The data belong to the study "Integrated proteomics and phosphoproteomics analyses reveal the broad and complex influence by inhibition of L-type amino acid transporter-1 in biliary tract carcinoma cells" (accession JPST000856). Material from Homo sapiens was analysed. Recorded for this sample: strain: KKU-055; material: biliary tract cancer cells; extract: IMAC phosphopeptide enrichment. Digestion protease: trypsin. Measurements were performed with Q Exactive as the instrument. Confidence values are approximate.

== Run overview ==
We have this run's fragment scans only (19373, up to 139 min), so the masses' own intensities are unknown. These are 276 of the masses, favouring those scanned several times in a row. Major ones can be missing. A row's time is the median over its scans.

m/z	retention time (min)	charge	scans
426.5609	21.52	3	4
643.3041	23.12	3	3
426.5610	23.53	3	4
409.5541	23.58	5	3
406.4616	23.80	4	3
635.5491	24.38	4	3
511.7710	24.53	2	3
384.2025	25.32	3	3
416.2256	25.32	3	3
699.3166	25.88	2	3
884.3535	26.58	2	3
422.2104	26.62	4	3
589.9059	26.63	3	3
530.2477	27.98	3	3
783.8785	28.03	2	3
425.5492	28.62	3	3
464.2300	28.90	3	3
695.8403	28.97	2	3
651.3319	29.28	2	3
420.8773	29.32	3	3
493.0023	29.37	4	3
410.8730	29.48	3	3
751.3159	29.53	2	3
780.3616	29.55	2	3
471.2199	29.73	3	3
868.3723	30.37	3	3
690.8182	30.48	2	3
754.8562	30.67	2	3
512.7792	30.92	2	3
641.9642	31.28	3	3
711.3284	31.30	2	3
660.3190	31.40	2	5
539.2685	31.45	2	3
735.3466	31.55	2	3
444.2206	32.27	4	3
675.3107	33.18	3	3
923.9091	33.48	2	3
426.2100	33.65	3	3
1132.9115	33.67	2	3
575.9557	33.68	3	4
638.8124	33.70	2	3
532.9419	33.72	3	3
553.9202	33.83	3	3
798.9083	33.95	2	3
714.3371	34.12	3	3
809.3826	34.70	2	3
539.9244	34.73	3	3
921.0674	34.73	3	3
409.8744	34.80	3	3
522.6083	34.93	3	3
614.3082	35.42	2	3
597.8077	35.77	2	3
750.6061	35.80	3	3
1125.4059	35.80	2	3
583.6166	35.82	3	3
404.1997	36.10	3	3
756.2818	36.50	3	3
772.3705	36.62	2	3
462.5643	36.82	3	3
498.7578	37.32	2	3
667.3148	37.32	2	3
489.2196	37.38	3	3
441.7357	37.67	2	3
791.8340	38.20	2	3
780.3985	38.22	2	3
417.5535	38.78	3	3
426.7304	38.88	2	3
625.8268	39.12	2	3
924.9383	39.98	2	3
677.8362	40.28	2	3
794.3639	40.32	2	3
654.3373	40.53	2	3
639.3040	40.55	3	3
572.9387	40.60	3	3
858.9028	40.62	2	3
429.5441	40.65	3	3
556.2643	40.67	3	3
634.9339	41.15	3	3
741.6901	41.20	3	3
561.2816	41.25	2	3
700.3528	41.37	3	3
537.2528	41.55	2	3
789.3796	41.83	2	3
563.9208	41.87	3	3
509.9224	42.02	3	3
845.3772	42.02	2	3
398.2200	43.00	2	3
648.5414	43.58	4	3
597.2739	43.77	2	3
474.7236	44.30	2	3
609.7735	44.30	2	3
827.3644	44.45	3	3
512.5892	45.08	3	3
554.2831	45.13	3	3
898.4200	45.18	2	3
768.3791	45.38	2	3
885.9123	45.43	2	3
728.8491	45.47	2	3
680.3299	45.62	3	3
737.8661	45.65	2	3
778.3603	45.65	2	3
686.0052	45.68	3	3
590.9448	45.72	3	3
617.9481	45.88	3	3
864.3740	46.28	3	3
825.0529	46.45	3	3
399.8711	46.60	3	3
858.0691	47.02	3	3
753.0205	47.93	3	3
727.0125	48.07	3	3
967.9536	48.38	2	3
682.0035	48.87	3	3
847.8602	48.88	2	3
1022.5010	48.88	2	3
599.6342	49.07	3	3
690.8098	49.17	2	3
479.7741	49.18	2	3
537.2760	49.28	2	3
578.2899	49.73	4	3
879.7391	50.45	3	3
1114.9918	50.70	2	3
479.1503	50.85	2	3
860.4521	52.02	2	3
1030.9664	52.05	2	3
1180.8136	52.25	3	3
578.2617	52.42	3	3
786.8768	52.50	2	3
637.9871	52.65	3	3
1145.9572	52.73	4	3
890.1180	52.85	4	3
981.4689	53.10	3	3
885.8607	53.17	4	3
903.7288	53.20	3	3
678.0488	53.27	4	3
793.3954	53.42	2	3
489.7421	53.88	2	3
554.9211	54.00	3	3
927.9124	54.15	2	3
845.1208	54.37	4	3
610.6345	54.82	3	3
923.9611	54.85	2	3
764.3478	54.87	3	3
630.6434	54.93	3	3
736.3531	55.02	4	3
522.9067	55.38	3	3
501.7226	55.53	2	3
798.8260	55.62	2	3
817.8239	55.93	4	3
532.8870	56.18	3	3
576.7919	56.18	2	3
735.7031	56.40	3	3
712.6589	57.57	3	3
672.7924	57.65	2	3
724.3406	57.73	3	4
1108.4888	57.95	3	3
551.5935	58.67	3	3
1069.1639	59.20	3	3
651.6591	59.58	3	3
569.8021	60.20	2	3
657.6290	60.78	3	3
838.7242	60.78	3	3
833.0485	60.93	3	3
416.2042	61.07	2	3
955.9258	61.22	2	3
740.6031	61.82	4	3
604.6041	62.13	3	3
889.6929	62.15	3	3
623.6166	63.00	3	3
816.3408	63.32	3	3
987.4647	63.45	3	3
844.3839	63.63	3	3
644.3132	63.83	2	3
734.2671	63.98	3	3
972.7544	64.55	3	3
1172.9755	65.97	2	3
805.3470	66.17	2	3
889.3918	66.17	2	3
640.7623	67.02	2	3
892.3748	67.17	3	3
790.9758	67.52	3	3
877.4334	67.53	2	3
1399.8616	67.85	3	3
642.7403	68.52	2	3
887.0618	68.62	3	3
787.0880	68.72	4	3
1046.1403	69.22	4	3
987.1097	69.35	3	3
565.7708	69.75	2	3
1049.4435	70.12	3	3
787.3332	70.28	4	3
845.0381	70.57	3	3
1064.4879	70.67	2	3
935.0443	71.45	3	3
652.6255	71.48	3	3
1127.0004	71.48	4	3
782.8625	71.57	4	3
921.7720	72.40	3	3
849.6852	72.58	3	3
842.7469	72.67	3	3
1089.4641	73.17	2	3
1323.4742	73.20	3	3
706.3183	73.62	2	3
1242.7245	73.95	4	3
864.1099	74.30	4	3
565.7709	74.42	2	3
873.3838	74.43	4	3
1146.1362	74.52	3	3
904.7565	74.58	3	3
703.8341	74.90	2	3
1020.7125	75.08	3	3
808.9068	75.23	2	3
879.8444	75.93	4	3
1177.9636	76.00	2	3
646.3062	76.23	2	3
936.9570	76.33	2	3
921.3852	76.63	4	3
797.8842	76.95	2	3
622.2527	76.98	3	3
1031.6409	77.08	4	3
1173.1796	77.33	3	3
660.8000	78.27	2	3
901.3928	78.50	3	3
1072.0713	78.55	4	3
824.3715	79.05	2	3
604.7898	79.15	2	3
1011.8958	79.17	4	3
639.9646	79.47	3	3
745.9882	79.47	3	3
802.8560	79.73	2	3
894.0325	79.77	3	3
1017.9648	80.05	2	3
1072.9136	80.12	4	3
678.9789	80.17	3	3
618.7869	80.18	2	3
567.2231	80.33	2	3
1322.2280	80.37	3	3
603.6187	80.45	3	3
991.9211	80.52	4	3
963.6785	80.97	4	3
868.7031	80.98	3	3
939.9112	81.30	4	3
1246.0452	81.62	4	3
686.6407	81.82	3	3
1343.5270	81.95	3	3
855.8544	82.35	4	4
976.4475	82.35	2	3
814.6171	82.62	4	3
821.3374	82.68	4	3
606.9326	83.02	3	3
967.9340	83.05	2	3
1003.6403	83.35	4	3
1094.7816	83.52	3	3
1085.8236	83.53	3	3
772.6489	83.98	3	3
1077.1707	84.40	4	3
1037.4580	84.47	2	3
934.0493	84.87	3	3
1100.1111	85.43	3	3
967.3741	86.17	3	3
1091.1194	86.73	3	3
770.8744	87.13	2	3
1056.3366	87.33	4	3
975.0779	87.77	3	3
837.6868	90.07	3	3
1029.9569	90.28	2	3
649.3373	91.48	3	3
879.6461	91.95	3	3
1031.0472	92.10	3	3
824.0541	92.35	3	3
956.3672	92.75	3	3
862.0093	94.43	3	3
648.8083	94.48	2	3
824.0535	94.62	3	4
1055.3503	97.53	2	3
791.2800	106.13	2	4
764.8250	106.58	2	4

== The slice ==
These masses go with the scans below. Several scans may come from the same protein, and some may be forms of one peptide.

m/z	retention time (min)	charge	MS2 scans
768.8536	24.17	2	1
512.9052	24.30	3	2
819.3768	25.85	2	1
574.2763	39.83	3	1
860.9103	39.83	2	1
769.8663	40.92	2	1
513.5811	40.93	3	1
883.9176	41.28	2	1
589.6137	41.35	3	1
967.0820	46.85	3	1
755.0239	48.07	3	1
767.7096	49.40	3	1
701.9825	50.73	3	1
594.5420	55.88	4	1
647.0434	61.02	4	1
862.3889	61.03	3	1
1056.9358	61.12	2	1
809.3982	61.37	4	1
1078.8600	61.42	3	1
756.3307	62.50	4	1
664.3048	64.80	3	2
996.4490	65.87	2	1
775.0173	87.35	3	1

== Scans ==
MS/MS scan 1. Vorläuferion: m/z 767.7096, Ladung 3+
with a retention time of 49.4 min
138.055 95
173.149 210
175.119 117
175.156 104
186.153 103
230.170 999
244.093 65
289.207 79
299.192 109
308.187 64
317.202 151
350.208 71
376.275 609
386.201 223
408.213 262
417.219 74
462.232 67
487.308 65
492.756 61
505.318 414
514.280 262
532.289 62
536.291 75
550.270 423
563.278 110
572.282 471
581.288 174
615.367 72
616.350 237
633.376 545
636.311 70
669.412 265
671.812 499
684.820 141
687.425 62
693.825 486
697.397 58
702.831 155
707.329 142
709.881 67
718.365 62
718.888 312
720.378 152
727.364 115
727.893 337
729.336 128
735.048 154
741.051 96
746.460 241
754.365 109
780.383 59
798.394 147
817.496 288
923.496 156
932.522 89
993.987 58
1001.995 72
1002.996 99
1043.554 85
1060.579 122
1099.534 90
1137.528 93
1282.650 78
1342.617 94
Potential peptides: {"(+229.16)-STS(+79.97)RGDVNDQDAIQEK(+229.16)": "55%", "(+229.16)-ST(+79.97)SRGDVNDQDAIQEK(+229.16)": "30%", "(+229.16)-S(+79.97)TSRGDVNDQDAIQEK(+229.16)": "10%"}
Peak identities, taking the likeliest candidate:
230.170,tag ion
244.093,internal DQ
289.207,a1
308.187,y3-H2O²⁺
317.202,b1
376.275,y1
408.213,b6-H3PO4²⁺
487.308,y2-H2O
505.318,y2
572.282,b9-H3PO4²⁺
615.367,y3-H2O
616.350,y3-NH3
633.376,y3
636.311,b10-H3PO4²⁺
693.825,b11-H3PO4²⁺
735.048,precursor-H3PO4³⁺
746.460,y4
817.496,y5
932.522,y6
1043.554,y7-NH3
1060.579,y7

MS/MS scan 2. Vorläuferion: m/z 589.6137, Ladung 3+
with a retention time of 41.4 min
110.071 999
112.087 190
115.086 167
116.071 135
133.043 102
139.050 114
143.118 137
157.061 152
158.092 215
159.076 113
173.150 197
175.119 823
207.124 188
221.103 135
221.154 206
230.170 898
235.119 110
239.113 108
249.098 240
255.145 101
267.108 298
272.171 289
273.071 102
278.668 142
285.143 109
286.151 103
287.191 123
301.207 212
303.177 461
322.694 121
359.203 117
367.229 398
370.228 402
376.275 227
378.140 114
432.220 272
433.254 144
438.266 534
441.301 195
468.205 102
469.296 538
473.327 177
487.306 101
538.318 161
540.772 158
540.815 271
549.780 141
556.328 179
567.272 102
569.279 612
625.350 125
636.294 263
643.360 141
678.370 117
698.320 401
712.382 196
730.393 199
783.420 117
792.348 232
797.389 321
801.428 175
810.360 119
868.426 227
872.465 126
Potential peptides: {"(+229.16)-AS(+79.97)VSSSAAVEHEQR": "99%"}
Peak identities:
110.071,imm(H)
112.087,imm(R-NH3)
158.092,y1-NH3
159.076,internal SA
175.119,y1
230.170,tag ion
239.113,internal EH-CO
249.098,internal EH-H2O
267.108,internal EH
285.143,y4²⁺
286.151,y2-NH3
301.207,b1
303.177,y2
370.228,b2-H3PO4
432.220,y3
468.205,b2
469.296,b3-H3PO4
556.328,b4-H3PO4
567.272,b3
569.279,y4
636.294,b4-H2O
643.360,b5-H3PO4
698.320,y5
730.393,b6-H3PO4
797.389,y6
801.428,b7-H3PO4
810.360,b6-H2O
868.426,y7
872.465,b8-H3PO4

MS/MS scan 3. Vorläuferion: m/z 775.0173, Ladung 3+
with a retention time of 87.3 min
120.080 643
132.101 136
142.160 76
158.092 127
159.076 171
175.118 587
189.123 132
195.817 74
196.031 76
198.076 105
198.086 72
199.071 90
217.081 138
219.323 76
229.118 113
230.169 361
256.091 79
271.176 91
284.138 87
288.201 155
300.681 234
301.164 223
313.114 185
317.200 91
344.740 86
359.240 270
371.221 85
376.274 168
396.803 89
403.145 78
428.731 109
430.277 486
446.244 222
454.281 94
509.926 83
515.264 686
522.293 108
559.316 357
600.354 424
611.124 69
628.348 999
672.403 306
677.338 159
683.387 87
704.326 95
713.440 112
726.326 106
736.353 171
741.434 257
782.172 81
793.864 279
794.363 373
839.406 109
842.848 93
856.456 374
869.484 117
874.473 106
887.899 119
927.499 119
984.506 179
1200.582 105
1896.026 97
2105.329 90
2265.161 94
Potential peptides: {"(+229.16)-SES(+79.97)LIDASEDS(+79.97)QLEAAIR": "98%"}
Peak identities:
158.092,y1-NH3
159.076,internal AS
175.118,y1
199.071,internal SE-H2O
217.081,internal SE
229.118,internal ID
230.169,tag ion
271.176,y2-NH3
288.201,y2
317.200,b1
359.240,y3
403.145,internal DASE
430.277,y4
446.244,b2
515.264,b3-H3PO4
559.316,y5
628.348,b4-H3PO4
672.403,y6
726.326,b4
741.434,b5-H3PO4
839.406,b5
856.456,b6-H3PO4
869.484,y8-H3PO4
927.499,b7-H3PO4
984.506,y9-H3PO4
1200.582,y11-H3PO4

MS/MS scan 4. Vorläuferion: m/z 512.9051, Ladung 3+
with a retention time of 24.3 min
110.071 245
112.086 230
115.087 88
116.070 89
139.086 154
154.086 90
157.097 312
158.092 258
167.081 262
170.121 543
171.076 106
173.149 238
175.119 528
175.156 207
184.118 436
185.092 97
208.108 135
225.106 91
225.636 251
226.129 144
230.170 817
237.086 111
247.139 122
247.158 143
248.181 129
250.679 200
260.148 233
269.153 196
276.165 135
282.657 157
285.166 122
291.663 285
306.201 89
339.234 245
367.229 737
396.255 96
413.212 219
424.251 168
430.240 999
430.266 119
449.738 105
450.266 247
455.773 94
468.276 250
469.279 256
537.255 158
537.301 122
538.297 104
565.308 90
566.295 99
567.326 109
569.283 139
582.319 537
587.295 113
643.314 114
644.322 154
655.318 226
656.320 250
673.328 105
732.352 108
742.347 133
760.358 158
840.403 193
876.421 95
Potential peptides: {"(+229.16)-HTNPSSSS(+79.97)PGTR": "75%", "(+229.16)-HTNPSSS(+79.97)SPGTR": "10%", "(+229.16)-HTNPSS(+79.97)SSPGTR": "10%"}
Peak identities, taking the likeliest candidate:
110.071,imm(H)
112.086,imm(R-NH3)
157.097,internal PS-CO
158.092,y1-NH3
167.081,internal PS-H2O
175.119,y1
184.118,b1²⁺
185.092,internal PS
225.636,b2-H2O²⁺
230.170,tag ion
276.165,y2
282.657,b3-H2O²⁺
291.663,b3²⁺
339.234,a1
367.229,b1
413.212,y4-NH3
430.240,y4
450.266,b2-H2O
468.276,b2
582.319,b3
673.328,y7-H3PO4
760.358,y8-H3PO4

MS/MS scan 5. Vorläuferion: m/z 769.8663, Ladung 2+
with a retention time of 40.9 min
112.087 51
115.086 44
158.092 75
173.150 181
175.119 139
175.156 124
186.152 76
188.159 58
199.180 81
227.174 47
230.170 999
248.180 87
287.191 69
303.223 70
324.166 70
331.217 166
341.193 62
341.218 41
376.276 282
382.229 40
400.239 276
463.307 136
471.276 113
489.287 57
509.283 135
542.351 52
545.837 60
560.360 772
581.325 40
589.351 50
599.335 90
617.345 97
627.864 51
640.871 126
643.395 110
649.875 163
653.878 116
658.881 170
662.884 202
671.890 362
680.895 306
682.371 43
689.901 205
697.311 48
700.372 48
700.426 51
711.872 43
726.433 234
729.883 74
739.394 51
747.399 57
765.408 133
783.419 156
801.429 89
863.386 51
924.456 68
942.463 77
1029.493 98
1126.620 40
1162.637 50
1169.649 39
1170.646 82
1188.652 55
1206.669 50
Potential peptides: {"(+229.16)-TSAQT(+79.97)T(+79.97)PSK(+229.16)": "50%", "(+229.16)-TS(+79.97)AQTT(+79.97)PSK(+229.16)": "45%"}
Peak identities, taking the likeliest candidate:
230.170,tag ion
303.223,a1
331.217,b1
376.276,y1
400.239,b2-H2O
463.307,y2
471.276,b3-H2O
489.287,b3
542.351,y3-H2O
560.360,y3
589.351,a4
599.335,b4-H2O
617.345,b4
643.395,y4-H3PO4

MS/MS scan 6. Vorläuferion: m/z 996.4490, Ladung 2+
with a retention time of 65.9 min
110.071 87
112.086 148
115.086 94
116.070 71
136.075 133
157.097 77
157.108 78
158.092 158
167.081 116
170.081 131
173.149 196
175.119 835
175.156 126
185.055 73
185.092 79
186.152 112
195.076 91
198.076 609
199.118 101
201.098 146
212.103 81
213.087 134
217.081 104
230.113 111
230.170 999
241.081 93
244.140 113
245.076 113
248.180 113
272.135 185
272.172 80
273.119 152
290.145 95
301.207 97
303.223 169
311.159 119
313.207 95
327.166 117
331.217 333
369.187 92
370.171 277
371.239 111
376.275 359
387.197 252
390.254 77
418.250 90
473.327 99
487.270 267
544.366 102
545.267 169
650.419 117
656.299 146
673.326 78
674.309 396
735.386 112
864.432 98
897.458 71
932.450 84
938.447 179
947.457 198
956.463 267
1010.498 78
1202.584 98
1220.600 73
Potential peptides: {"(+229.16)-TSSFTEQLDEGT(+79.97)PN(+0.98)R": "75%"}
Peak identities:
112.086,imm(R-NH3)
157.108,y1-H2O
158.092,y1-NH3
175.119,y1
230.170,tag ion
272.135,y2-H2O
273.119,y2-NH3
290.145,y2
303.223,a1
331.217,b1
369.187,y3-H2O
370.171,y3-NH3
387.197,y3
390.254,a2
418.250,b2
487.270,b3-H2O
656.299,y6-H3PO4
735.386,b5-H2O
864.432,b6-H2O
947.457,precursor-H3PO4²⁺
1010.498,b7
1220.600,b9-H2O

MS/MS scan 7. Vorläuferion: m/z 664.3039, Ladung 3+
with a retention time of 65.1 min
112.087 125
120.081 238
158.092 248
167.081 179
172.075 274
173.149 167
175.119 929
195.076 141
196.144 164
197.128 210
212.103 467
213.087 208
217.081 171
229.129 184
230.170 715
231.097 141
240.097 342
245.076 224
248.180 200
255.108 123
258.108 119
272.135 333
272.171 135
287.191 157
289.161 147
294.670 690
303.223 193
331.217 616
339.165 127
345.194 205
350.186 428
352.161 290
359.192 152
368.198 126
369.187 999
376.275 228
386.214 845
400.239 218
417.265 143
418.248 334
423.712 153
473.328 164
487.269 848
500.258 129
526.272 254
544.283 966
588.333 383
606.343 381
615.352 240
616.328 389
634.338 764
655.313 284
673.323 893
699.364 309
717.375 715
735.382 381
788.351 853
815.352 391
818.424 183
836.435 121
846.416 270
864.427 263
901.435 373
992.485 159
Potential peptides: {"(+229.16)-TSS(+79.97)FTEQLDEGTPNR": "95%"}
Peak identities:
112.087,imm(R-NH3)
120.081,imm(F)
158.092,y1-NH3
175.119,y1
212.103,internal PN
213.087,internal TE-H2O
217.081,internal DE-CO
230.170,tag ion
231.097,internal TE
240.097,internal EQ-H2O
245.076,internal DE
258.108,internal EQ
272.135,y2-NH3
289.161,y2
303.223,a1
331.217,b1
369.187,y3-NH3
386.214,y3
400.239,b2-H2O
418.248,b2
526.272,y5-H2O
544.283,y5
634.338,b4-H3PO4
655.313,y6-H2O
673.323,y6
735.382,b5-H3PO4
788.351,y7
815.352,b5-H2O
864.427,b6-H3PO4
901.435,y8
992.485,b7-H3PO4

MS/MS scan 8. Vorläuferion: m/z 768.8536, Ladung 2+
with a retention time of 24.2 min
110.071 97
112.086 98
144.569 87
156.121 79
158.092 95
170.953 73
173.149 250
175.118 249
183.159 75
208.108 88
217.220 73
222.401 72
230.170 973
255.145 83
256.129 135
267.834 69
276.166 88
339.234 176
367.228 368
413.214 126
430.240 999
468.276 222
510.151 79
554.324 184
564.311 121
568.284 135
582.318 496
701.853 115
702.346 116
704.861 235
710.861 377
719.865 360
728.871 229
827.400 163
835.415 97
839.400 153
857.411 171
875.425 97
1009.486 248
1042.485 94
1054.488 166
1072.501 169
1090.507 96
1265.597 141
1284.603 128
Potential peptides: {"(+229.16)-HTNPSSSS(+79.97)PGTR": "75%", "(+229.16)-HTNPSS(+79.97)SSPGTR": "10%", "(+229.16)-HTNPS(+79.97)SSSPGTR": "5%"}
Peak identities, taking the likeliest candidate:
110.071,imm(H)
112.086,imm(R-NH3)
158.092,y1-NH3
175.118,y1
230.170,tag ion
256.129,internal PGT
276.166,y2
339.234,a1
367.228,b1
413.214,y4-NH3
430.240,y4
468.276,b2
554.324,a3
564.311,b3-H2O
582.318,b3
719.865,precursor-H3PO4²⁺
857.411,y9-H3PO4
1009.486,b8-H3PO4
1072.501,y11-H3PO4

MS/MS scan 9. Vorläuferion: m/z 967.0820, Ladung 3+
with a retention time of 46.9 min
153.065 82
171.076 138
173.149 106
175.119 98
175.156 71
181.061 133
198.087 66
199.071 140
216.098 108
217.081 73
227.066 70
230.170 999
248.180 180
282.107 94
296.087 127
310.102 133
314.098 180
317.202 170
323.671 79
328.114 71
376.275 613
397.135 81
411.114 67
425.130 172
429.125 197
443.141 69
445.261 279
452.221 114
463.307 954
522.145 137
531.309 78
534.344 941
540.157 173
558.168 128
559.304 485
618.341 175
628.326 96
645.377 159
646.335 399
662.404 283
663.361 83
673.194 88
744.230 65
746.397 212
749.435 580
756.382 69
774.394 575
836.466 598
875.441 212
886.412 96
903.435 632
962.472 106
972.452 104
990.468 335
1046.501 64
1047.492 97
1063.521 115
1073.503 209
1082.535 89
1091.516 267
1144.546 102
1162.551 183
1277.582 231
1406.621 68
Potential peptides: {"(+229.16)-SQNSQESTADES(+79.97)EDDMSSQASK(+229.16)": "99%"}
Peak identities:
198.087,internal SQ-H2O
199.071,internal ES-H2O
216.098,internal SQ
217.081,internal ES
230.170,tag ion
317.202,b1
376.275,y1
445.261,b2
463.307,y2
531.309,a3
534.344,y3
559.304,b3
618.341,a4
628.326,b4-H2O
645.377,y4-NH3
646.335,b4
662.404,y4
746.397,a5
749.435,y5
756.382,b5-H2O
774.394,b5
836.466,y6
875.441,a6
886.412,b6-NH3
903.435,b6
962.472,a7
972.452,b7-H2O
990.468,b7
1063.521,a8
1073.503,b8-H2O
1082.535,y8
1091.516,b8
1144.546,b9-H2O
1162.551,b9
1277.582,b10
1406.621,b11

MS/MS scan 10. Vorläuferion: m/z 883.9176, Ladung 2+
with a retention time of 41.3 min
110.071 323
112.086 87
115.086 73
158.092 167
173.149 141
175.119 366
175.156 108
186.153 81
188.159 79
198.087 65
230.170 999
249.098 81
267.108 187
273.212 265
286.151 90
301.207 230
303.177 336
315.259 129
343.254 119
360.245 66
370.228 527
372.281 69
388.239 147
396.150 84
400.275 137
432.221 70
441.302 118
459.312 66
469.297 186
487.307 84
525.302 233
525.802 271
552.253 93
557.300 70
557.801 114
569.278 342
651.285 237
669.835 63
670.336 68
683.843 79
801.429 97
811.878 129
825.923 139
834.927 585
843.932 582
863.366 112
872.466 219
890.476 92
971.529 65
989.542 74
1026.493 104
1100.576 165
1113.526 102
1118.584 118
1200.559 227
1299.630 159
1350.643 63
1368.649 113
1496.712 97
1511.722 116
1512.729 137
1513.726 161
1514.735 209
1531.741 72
The same neutral mass as scan 2, in a different charge state and at about the same time. Recurring here: that scan's b1, y1, y2, y3 and y4.
Potential peptides: {"(+229.16)-AS(+79.97)VSSSAAVEHEQR": "95%"}
Peak identities:
110.071,imm(H)
112.086,imm(R-NH3)
158.092,y1-NH3
175.119,y1
230.170,tag ion
249.098,internal EH-H2O
267.108,internal EH
273.212,a1
286.151,y2-NH3
301.207,b1
303.177,y2
370.228,b2-H3PO4
396.150,internal EHE
432.221,y3
469.297,b3-H3PO4
552.253,y4-NH3
569.278,y4
683.843,b12-H3PO4²⁺
801.429,b7-H3PO4
834.927,precursor-H3PO4²⁺
872.466,b8-H3PO4
971.529,b9-H3PO4
1026.493,y9
1100.576,b10-H3PO4
1113.526,y10
1200.559,y11
1299.630,y12
1368.649,y13-H3PO4

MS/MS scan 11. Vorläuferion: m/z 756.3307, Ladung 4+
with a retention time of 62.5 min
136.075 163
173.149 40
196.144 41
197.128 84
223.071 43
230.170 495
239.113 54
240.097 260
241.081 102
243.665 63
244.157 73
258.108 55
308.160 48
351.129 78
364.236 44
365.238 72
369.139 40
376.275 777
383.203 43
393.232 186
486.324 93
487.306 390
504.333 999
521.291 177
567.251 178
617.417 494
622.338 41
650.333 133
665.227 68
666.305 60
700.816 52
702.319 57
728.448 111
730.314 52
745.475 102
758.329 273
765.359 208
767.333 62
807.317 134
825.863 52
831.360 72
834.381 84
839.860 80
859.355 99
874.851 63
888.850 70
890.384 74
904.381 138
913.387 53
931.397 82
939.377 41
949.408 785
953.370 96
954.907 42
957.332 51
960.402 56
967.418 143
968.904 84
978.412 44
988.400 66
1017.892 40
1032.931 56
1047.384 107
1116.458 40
Potential peptides: no confident match

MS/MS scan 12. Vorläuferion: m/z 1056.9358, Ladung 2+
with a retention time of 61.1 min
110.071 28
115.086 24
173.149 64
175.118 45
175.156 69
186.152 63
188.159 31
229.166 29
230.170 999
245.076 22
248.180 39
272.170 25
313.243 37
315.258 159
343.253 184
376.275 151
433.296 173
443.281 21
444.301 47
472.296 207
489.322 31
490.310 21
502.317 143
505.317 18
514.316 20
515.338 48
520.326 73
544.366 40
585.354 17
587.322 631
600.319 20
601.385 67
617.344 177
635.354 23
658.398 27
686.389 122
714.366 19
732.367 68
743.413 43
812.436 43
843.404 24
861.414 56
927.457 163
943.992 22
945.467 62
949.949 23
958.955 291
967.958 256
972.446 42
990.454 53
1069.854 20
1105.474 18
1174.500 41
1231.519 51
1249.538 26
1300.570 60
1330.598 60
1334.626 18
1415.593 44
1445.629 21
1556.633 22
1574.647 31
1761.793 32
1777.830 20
Potential peptides: {"(+229.16)-IEDVGS(+79.97)DEEDDS(+79.97)GK(+229.16)": "99%"}
Peak identities:
230.170,tag ion
245.076,internal ED
315.258,a1
343.253,b1
376.275,y1
433.296,y2
444.301,a2
472.296,b2
502.317,y3-H3PO4
587.322,b3
617.344,y4-H3PO4
658.398,a4
686.389,b4
732.367,y5-H3PO4
743.413,b5
812.436,b6-H3PO4
861.414,y6-H3PO4
927.457,b7-H3PO4
990.454,y7-H3PO4
1105.474,y8-H3PO4
1300.570,b10-H3PO4
1415.593,b11-H3PO4

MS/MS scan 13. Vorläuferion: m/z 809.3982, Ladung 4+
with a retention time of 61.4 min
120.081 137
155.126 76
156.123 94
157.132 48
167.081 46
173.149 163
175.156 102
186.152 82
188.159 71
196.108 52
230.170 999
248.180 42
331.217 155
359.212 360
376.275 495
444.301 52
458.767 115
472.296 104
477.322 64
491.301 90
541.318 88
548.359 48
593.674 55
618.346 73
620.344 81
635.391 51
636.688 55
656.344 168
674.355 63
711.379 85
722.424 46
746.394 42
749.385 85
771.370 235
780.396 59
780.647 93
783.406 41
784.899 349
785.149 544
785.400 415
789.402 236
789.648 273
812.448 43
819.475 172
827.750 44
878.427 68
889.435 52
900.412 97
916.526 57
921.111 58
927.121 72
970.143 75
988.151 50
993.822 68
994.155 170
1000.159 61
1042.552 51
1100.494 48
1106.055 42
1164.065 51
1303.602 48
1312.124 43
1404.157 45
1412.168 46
Potential peptides: {"(+229.16)-EIS(+79.97)DDEAEEEK(+229.16)GEK(+229.16)EEEDK(+229.16)": "99%"}
Peak identities:
230.170,tag ion
331.217,a1
359.212,b1
376.275,y1
444.301,a2
472.296,b2
491.301,y2
541.318,b3-H3PO4
593.674,y9³⁺
618.346,y6²⁺
620.344,y3
636.688,y10³⁺
656.344,b4-H3PO4
674.355,y7-NH3²⁺
711.379,y8²⁺
746.394,y13³⁺
749.385,y4
771.370,b5-H3PO4
784.899,precursor-H3PO4⁴⁺
785.149,precursor-H3PO4⁴⁺ M+1
785.400,precursor-H3PO4⁴⁺ M+2
789.402,y14³⁺
827.750,y15³⁺
878.427,y5
900.412,b6-H3PO4
1100.494,b8-H3PO4

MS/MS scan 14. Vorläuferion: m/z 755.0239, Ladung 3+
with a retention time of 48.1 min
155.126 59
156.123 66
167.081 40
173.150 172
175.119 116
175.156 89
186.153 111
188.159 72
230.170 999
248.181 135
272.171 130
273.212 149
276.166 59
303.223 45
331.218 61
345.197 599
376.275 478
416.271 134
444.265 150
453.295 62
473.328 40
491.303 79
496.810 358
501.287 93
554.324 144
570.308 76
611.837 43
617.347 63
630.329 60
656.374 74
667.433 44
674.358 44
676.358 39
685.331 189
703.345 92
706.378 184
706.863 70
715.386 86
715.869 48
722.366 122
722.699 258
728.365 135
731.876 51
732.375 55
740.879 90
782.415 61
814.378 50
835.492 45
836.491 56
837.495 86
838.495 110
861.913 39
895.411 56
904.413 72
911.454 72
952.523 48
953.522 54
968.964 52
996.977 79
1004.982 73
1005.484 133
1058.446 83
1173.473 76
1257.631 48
Potential peptides: {"(+229.16)-DVGS(+79.97)DEEDDSGK(+229.16)DK(+229.16)": "99%"}
Peak identities:
230.170,tag ion
345.197,b1
376.275,y1
416.271,a2
444.265,b2
453.295,y4²⁺
491.303,y2
496.810,y5²⁺
501.287,b3
554.324,y6²⁺
570.308,b4-H3PO4
611.837,y7²⁺
617.347,internal DSGK(+229.16)
676.358,y8²⁺
685.331,b5-H3PO4
722.366,precursor-H3PO4³⁺
722.699,precursor-H3PO4³⁺ M+1
731.876,y9-H2O²⁺
732.375,y9-H2O²⁺ M+1
740.879,y9²⁺
814.378,b6-H3PO4
895.411,b13-H3PO4²⁺
1058.446,b8-H3PO4
1173.473,b9-H3PO4

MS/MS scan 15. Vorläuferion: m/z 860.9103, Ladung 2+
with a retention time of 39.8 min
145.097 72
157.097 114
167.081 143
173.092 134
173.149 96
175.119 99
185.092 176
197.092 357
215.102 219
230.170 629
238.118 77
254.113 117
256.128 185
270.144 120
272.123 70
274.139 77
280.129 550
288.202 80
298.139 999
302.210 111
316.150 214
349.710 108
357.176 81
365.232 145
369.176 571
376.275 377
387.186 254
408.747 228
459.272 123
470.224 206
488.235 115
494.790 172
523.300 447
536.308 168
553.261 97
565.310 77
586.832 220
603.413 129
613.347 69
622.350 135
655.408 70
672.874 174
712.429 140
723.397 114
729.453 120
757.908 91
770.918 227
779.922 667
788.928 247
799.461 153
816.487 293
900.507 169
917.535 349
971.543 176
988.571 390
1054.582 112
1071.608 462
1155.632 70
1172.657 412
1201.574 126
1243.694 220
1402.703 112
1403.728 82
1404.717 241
Potential peptides: {"(+42.01)-ATTATM(+15.99)ATSGS(+79.97)ARK(+229.16)": "98%"}
Peak identities:
197.092,b2-H2O
215.102,b2
230.170,tag ion
256.128,internal TTA-H2O
274.139,internal TTA
298.139,b3-H2O
316.150,b3
369.176,b4-H2O
376.275,y1
387.186,b4
459.272,y7-H3PO4²⁺
470.224,b5-H2O
488.235,b5
494.790,y8-H3PO4²⁺
603.413,y3
729.453,y5-H3PO4
816.487,y6-H3PO4
917.535,y7-H3PO4
988.571,y8-H3PO4

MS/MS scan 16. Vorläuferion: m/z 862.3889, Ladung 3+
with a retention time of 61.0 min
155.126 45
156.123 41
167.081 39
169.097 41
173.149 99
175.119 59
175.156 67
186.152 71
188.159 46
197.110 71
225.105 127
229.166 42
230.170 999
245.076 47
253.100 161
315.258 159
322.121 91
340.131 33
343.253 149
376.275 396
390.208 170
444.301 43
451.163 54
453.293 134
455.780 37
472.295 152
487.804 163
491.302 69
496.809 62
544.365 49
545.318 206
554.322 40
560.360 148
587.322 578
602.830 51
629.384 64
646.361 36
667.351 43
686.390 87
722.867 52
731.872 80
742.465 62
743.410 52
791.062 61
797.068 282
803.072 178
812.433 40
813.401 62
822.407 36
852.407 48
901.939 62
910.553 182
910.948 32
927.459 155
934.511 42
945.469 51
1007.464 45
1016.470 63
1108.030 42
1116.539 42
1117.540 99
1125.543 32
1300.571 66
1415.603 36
Against scan 14, the neutral mass is about 322.09 Da heavier. Shared peaks include that scan's y1, y2 and y4²⁺.
Potential peptides: {"(+229.16)-IEDVGS(+79.97)DEEDDS(+79.97)GK(+229.16)DK(+229.16)": "99%"}
Peak identities:
230.170,tag ion
315.258,a1
343.253,b1
376.275,y1
444.301,a2
453.293,y4²⁺
472.295,b2
487.804,y5-H3PO4²⁺
491.302,y2
545.318,y6-H3PO4²⁺
587.322,b3
602.830,y7-H3PO4²⁺
667.351,y8-H3PO4²⁺
686.390,b4
731.872,y9-H3PO4²⁺
743.410,b5
812.433,b6-H3PO4
927.459,b7-H3PO4
1300.571,b10-H3PO4
1415.603,b11-H3PO4

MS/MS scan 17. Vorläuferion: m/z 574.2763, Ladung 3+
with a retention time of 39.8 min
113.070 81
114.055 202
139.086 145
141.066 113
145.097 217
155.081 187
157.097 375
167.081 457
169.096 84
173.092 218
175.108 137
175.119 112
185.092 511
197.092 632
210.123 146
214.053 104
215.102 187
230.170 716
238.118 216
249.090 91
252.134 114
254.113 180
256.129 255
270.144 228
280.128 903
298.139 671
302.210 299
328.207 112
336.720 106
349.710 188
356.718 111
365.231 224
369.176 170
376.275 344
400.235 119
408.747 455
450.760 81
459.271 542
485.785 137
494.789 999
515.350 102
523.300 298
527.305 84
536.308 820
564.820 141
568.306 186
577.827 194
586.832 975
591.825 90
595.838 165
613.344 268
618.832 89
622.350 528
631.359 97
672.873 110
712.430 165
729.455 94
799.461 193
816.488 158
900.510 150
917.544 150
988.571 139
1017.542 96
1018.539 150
Potential peptides: {"(+42.01)-ATTATM(+15.99)ATSGS(+79.97)ARK(+229.16)": "99%"}
Peak identities:
114.055,b1
197.092,b2-H2O
215.102,b2
230.170,tag ion
298.139,b3-H2O
302.210,y3²⁺
336.720,y4-H3PO4²⁺
365.231,y5-H3PO4²⁺
369.176,b4-H2O
376.275,y1
408.747,y6-H3PO4²⁺
459.271,y7-H3PO4²⁺
494.789,y8-H3PO4²⁺
515.350,y2-NH3
568.306,y9-H3PO4²⁺
618.832,y10-H3PO4²⁺
729.455,y5-H3PO4
816.488,y6-H3PO4
917.544,y7-H3PO4
988.571,y8-H3PO4

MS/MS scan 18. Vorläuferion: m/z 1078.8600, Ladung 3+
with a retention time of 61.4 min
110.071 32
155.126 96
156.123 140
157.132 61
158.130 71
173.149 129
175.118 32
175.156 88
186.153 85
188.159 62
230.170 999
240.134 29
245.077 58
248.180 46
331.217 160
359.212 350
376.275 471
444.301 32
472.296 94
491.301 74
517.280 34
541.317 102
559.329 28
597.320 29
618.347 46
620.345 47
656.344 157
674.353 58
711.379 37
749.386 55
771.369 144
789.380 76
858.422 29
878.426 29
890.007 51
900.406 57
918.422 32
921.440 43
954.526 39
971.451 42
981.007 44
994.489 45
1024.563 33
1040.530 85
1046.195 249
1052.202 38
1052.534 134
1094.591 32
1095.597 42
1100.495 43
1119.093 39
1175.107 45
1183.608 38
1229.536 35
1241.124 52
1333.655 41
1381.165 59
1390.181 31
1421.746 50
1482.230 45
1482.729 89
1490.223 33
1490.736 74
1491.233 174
The same neutral mass as scan 13, at another charge and at about the same time. Shared peaks include that scan's b2, y1, y2, y3, y4, y5, y6²⁺ and y8²⁺.
Potential peptides: {"(+229.16)-EIS(+79.97)DDEAEEEK(+229.16)GEK(+229.16)EEEDK(+229.16)": "99%"}
Peak identities:
230.170,tag ion
245.077,internal DE
331.217,a1
359.212,b1
376.275,y1
444.301,a2
472.296,b2
491.301,y2
541.317,b3-H3PO4
618.347,y6²⁺
620.345,y3
656.344,b4-H3PO4
674.353,y7-NH3²⁺
711.379,y8²⁺
749.386,y4
771.369,b5-H3PO4
858.422,b11-H3PO4²⁺
878.426,y5
890.007,y9²⁺
900.406,b6-H3PO4
954.526,y10²⁺
971.451,b7-H3PO4
1046.195,precursor-H3PO4³⁺
1100.495,b8-H3PO4
1119.093,y13²⁺
1183.608,y14²⁺
1229.536,b9-H3PO4
1241.124,y15²⁺
1381.165,b18-H3PO4²⁺
1421.746,y8

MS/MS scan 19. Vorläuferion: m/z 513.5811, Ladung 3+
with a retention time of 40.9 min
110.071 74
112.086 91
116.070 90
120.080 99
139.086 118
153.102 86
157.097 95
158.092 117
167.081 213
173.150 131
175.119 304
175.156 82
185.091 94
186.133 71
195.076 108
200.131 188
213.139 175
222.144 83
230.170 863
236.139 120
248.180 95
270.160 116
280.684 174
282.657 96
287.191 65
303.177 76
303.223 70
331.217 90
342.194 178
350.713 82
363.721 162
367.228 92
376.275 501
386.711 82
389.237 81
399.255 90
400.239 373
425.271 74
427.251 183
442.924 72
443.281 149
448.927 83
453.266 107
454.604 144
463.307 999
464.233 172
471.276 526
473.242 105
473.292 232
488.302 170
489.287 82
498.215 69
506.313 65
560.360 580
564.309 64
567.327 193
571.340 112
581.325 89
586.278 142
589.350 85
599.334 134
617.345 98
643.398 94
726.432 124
Potential peptides: {"(+229.16)-TS(+79.97)AQTT(+79.97)PSK(+229.16)": "80%", "(+229.16)-TS(+79.97)AQT(+79.97)TPSK(+229.16)": "10%", "(+229.16)-TSAQT(+79.97)T(+79.97)PSK(+229.16)": "5%"}
Peak identities, taking the likeliest candidate:
230.170,tag ion
280.684,y3²⁺
303.223,a1
331.217,b1
376.275,y1
400.239,b2-H3PO4
463.307,y2
471.276,b3-H3PO4
498.215,b2
560.360,y3
599.334,b4-H3PO4
643.398,y4-H3PO4

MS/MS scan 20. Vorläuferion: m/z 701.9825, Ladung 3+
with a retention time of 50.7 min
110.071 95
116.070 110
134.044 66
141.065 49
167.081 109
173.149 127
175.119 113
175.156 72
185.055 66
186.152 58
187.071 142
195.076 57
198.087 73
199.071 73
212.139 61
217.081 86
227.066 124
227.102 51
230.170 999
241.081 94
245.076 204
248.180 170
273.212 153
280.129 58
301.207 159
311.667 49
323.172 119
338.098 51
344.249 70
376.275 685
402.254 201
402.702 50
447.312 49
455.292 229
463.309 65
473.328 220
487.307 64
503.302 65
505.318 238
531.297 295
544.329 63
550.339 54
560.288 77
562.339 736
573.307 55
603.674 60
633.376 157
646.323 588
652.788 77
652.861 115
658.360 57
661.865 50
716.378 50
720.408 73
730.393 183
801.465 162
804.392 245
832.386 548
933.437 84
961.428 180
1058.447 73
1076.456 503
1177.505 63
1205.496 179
Potential peptides: {"(+229.16)-ATEDGEEDEVS(+79.97)AGEK(+229.16)": "99%"}
Peak identities:
187.071,internal GE
217.081,internal ED-CO
227.066,internal ED-H2O
230.170,tag ion
245.076,internal ED
273.212,a1
301.207,b1
376.275,y1
402.254,b2
487.307,y2-H2O
503.302,a3
505.318,y2
531.297,b3
544.329,y3-H2O
562.339,y3
633.376,y4
646.323,b4
801.465,y6-H3PO4
804.392,a6
832.386,b6
933.437,a7
961.428,b7
1058.447,b8-H2O
1076.456,b8
1177.505,a9
1205.496,b9

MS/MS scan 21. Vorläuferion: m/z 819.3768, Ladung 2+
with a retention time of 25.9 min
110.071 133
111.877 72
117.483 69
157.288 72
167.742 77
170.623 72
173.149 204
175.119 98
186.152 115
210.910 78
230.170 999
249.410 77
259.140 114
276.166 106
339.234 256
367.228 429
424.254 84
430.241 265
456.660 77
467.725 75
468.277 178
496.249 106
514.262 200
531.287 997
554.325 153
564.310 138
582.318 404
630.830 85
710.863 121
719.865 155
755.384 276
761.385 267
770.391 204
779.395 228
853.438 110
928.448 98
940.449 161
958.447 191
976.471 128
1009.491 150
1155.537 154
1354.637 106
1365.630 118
Potential peptides: {"(+229.16)-HTNPSSSS(+79.97)PGTRT": "90%"}
Peak identities:
110.071,imm(H)
230.170,tag ion
259.140,y2-NH3
276.166,y2
339.234,a1
367.228,b1
468.277,b2
514.262,y5-NH3
531.287,y5
554.325,a3
564.310,b3-H2O
582.318,b3
710.863,b12-H3PO4²⁺
770.391,precursor-H3PO4²⁺
853.438,b6
1009.491,b8-H3PO4

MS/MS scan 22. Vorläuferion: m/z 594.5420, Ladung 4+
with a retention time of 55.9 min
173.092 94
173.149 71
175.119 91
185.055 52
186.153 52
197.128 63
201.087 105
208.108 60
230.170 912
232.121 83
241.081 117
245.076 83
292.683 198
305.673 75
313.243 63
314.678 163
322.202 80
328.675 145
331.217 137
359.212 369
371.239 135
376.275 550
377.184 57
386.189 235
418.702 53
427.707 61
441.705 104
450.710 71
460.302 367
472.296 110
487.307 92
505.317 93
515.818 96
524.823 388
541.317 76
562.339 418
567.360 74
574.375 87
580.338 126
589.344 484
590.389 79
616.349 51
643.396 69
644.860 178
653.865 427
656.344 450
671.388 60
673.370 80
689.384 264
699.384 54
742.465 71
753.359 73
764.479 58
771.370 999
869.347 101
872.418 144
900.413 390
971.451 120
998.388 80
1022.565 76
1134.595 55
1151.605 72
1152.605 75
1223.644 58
Compared with scan 18, the neutral mass is about 859.42 Da lighter. Recurring here: that scan's b1, b2 and y1. Shifted by that mass, divided by the ion's charge: scan 18's y8 to 562.339 (y3 here), y9²⁺ to 460.302 (y4²⁺ here), y10²⁺ to 524.823 (y5²⁺ here), y13²⁺ to 689.384 (y8²⁺ here).
Potential peptides: {"(+229.16)-EIS(+79.97)DDEAEEEK(+229.16)GEK(+229.16)": "99%"}
Peak identities:
173.092,internal EA-CO
201.087,internal EA
230.170,tag ion
245.076,internal DE
331.217,a1
359.212,b1
376.275,y1
460.302,y4²⁺
472.296,b2
487.307,y2-H2O
505.317,y2
515.818,y5-H2O²⁺
524.823,y5²⁺
541.317,b3-H3PO4
562.339,y3
580.338,y6-H2O²⁺
589.344,y6²⁺
616.349,internal EEK(+229.16)
644.860,y7-H2O²⁺
653.865,y7²⁺
656.344,b4-H3PO4
673.370,internal EEK(+229.16)G
689.384,y8²⁺
771.370,b5-H3PO4
869.347,b5
900.413,b6-H3PO4
971.451,b7-H3PO4
998.388,b6

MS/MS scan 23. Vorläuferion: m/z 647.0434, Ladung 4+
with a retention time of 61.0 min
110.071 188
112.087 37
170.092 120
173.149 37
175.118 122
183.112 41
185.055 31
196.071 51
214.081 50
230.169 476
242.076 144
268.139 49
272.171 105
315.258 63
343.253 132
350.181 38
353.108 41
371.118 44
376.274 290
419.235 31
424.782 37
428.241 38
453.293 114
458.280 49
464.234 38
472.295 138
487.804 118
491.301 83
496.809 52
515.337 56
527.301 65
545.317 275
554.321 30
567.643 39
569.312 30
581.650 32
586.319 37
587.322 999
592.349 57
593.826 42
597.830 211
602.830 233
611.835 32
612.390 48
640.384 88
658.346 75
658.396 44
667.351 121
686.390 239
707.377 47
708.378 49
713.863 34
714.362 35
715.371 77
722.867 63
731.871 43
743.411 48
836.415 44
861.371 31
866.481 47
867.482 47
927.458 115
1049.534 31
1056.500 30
The same neutral mass as scan 16, at another charge and at about the same time. Shared peaks include that scan's b1, b2, b3, b4, b5, y1, y2 and y4²⁺.
Potential peptides: {"(+229.16)-IEDVGS(+79.97)DEEDDS(+79.97)GK(+229.16)DK(+229.16)": "99%"}
Peak identities:
230.169,tag ion
315.258,a1
343.253,b1
376.274,y1
424.782,y3²⁺
453.293,y4²⁺
472.295,b2
487.804,y5-H3PO4²⁺
491.301,y2
545.317,y6-H3PO4²⁺
569.312,b3-H2O
587.322,b3
602.830,y7-H3PO4²⁺
658.396,a4
667.351,y8-H3PO4²⁺
686.390,b4
731.871,y9-H3PO4²⁺
743.411,b5
927.458,b7-H3PO4
1056.500,b8-H3PO4

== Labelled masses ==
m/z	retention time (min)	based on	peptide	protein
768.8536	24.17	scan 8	(+229.16)-HTNPSSSS(+79.97)PGTR (site uncertain)	TGFBRAP1
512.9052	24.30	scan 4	(+229.16)-HTNPSSSS(+79.97)PGTR (site uncertain)	TGFBRAP1
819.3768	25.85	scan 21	(+229.16)-HTNPSSSS(+79.97)PGTRT	TGFBRAP1
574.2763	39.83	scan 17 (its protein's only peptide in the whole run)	(+42.01)-ATTATM(+15.99)ATSGS(+79.97)ARK(+229.16)	EIF4A3 (rests on one peptide)
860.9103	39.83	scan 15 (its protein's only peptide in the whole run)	(+42.01)-ATTATM(+15.99)ATSGS(+79.97)ARK(+229.16)	EIF4A3 (rests on one peptide)
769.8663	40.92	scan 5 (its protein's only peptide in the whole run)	(+229.16)-TSAQT(+79.97)T(+79.97)PSK(+229.16) (site uncertain)	CEP43 (rests on one peptide)
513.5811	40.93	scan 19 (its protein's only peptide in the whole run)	(+229.16)-TS(+79.97)AQTT(+79.97)PSK(+229.16) (site uncertain)	CEP43 (rests on one peptide)
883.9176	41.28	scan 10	(+229.16)-AS(+79.97)VSSSAAVEHEQR	IRF2BP2
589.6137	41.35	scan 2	(+229.16)-AS(+79.97)VSSSAAVEHEQR	IRF2BP2
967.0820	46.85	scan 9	(+229.16)-SQNSQESTADES(+79.97)EDDMSSQASK(+229.16)	FANCD2
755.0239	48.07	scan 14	(+229.16)-DVGS(+79.97)DEEDDSGK(+229.16)DK(+229.16)	HSP90AB1 (or a close relative)
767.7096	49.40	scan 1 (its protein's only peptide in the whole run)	(+229.16)-STS(+79.97)RGDVNDQDAIQEK(+229.16) (site uncertain)	MYOT (rests on one peptide)
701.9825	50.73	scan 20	(+229.16)-ATEDGEEDEVS(+79.97)AGEK(+229.16)	FANCD2
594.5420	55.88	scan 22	(+229.16)-EIS(+79.97)DDEAEEEK(+229.16)GEK(+229.16)	HSP90AB1 (or a close relative)
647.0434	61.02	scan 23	(+229.16)-IEDVGS(+79.97)DEEDDS(+79.97)GK(+229.16)DK(+229.16)	HSP90AB1 (or a close relative)
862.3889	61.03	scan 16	(+229.16)-IEDVGS(+79.97)DEEDDS(+79.97)GK(+229.16)DK(+229.16)	HSP90AB1 (or a close relative)
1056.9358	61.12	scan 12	(+229.16)-IEDVGS(+79.97)DEEDDS(+79.97)GK(+229.16)	HSP90AB1 (or a close relative)
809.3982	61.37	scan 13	(+229.16)-EIS(+79.97)DDEAEEEK(+229.16)GEK(+229.16)EEEDK(+229.16)	HSP90AB1 (or a close relative)
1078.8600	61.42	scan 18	(+229.16)-EIS(+79.97)DDEAEEEK(+229.16)GEK(+229.16)EEEDK(+229.16)	HSP90AB1 (or a close relative)
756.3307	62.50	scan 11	unknown	-
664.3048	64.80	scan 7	(+229.16)-TSS(+79.97)FTEQLDEGTPNR	GOLGA4
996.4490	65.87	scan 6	(+229.16)-TSSFTEQLDEGT(+79.97)PN(+0.98)R (uncertain)	GOLGA4, if the peptide is right
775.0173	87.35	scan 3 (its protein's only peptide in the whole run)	(+229.16)-SES(+79.97)LIDASEDS(+79.97)QLEAAIR	UBXN7 (rests on one peptide)

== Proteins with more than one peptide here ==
- Scans 4, 8 and 21: 2 peptides of Transforming growth factor-beta receptor-associated protein 1 (TGFBRAP1, Q8WUH2). These scans cover residues 848-860 of its 860 residues.
- Scans 9 and 20: 2 peptides of Fanconi anemia group D2 protein (FANCD2, Q9BXW9). These scans cover residues 1401-1422 and 1425-1439 of its 1451 residues.
- Scans 12, 13, 14, 16, 18, 22 and 23: 5 peptides of Heat shock protein HSP 90-beta (HSP90AB1, P08238). These scans cover residues 224-242 and 250-265 of its 724 residues. Each could also come from a close relative.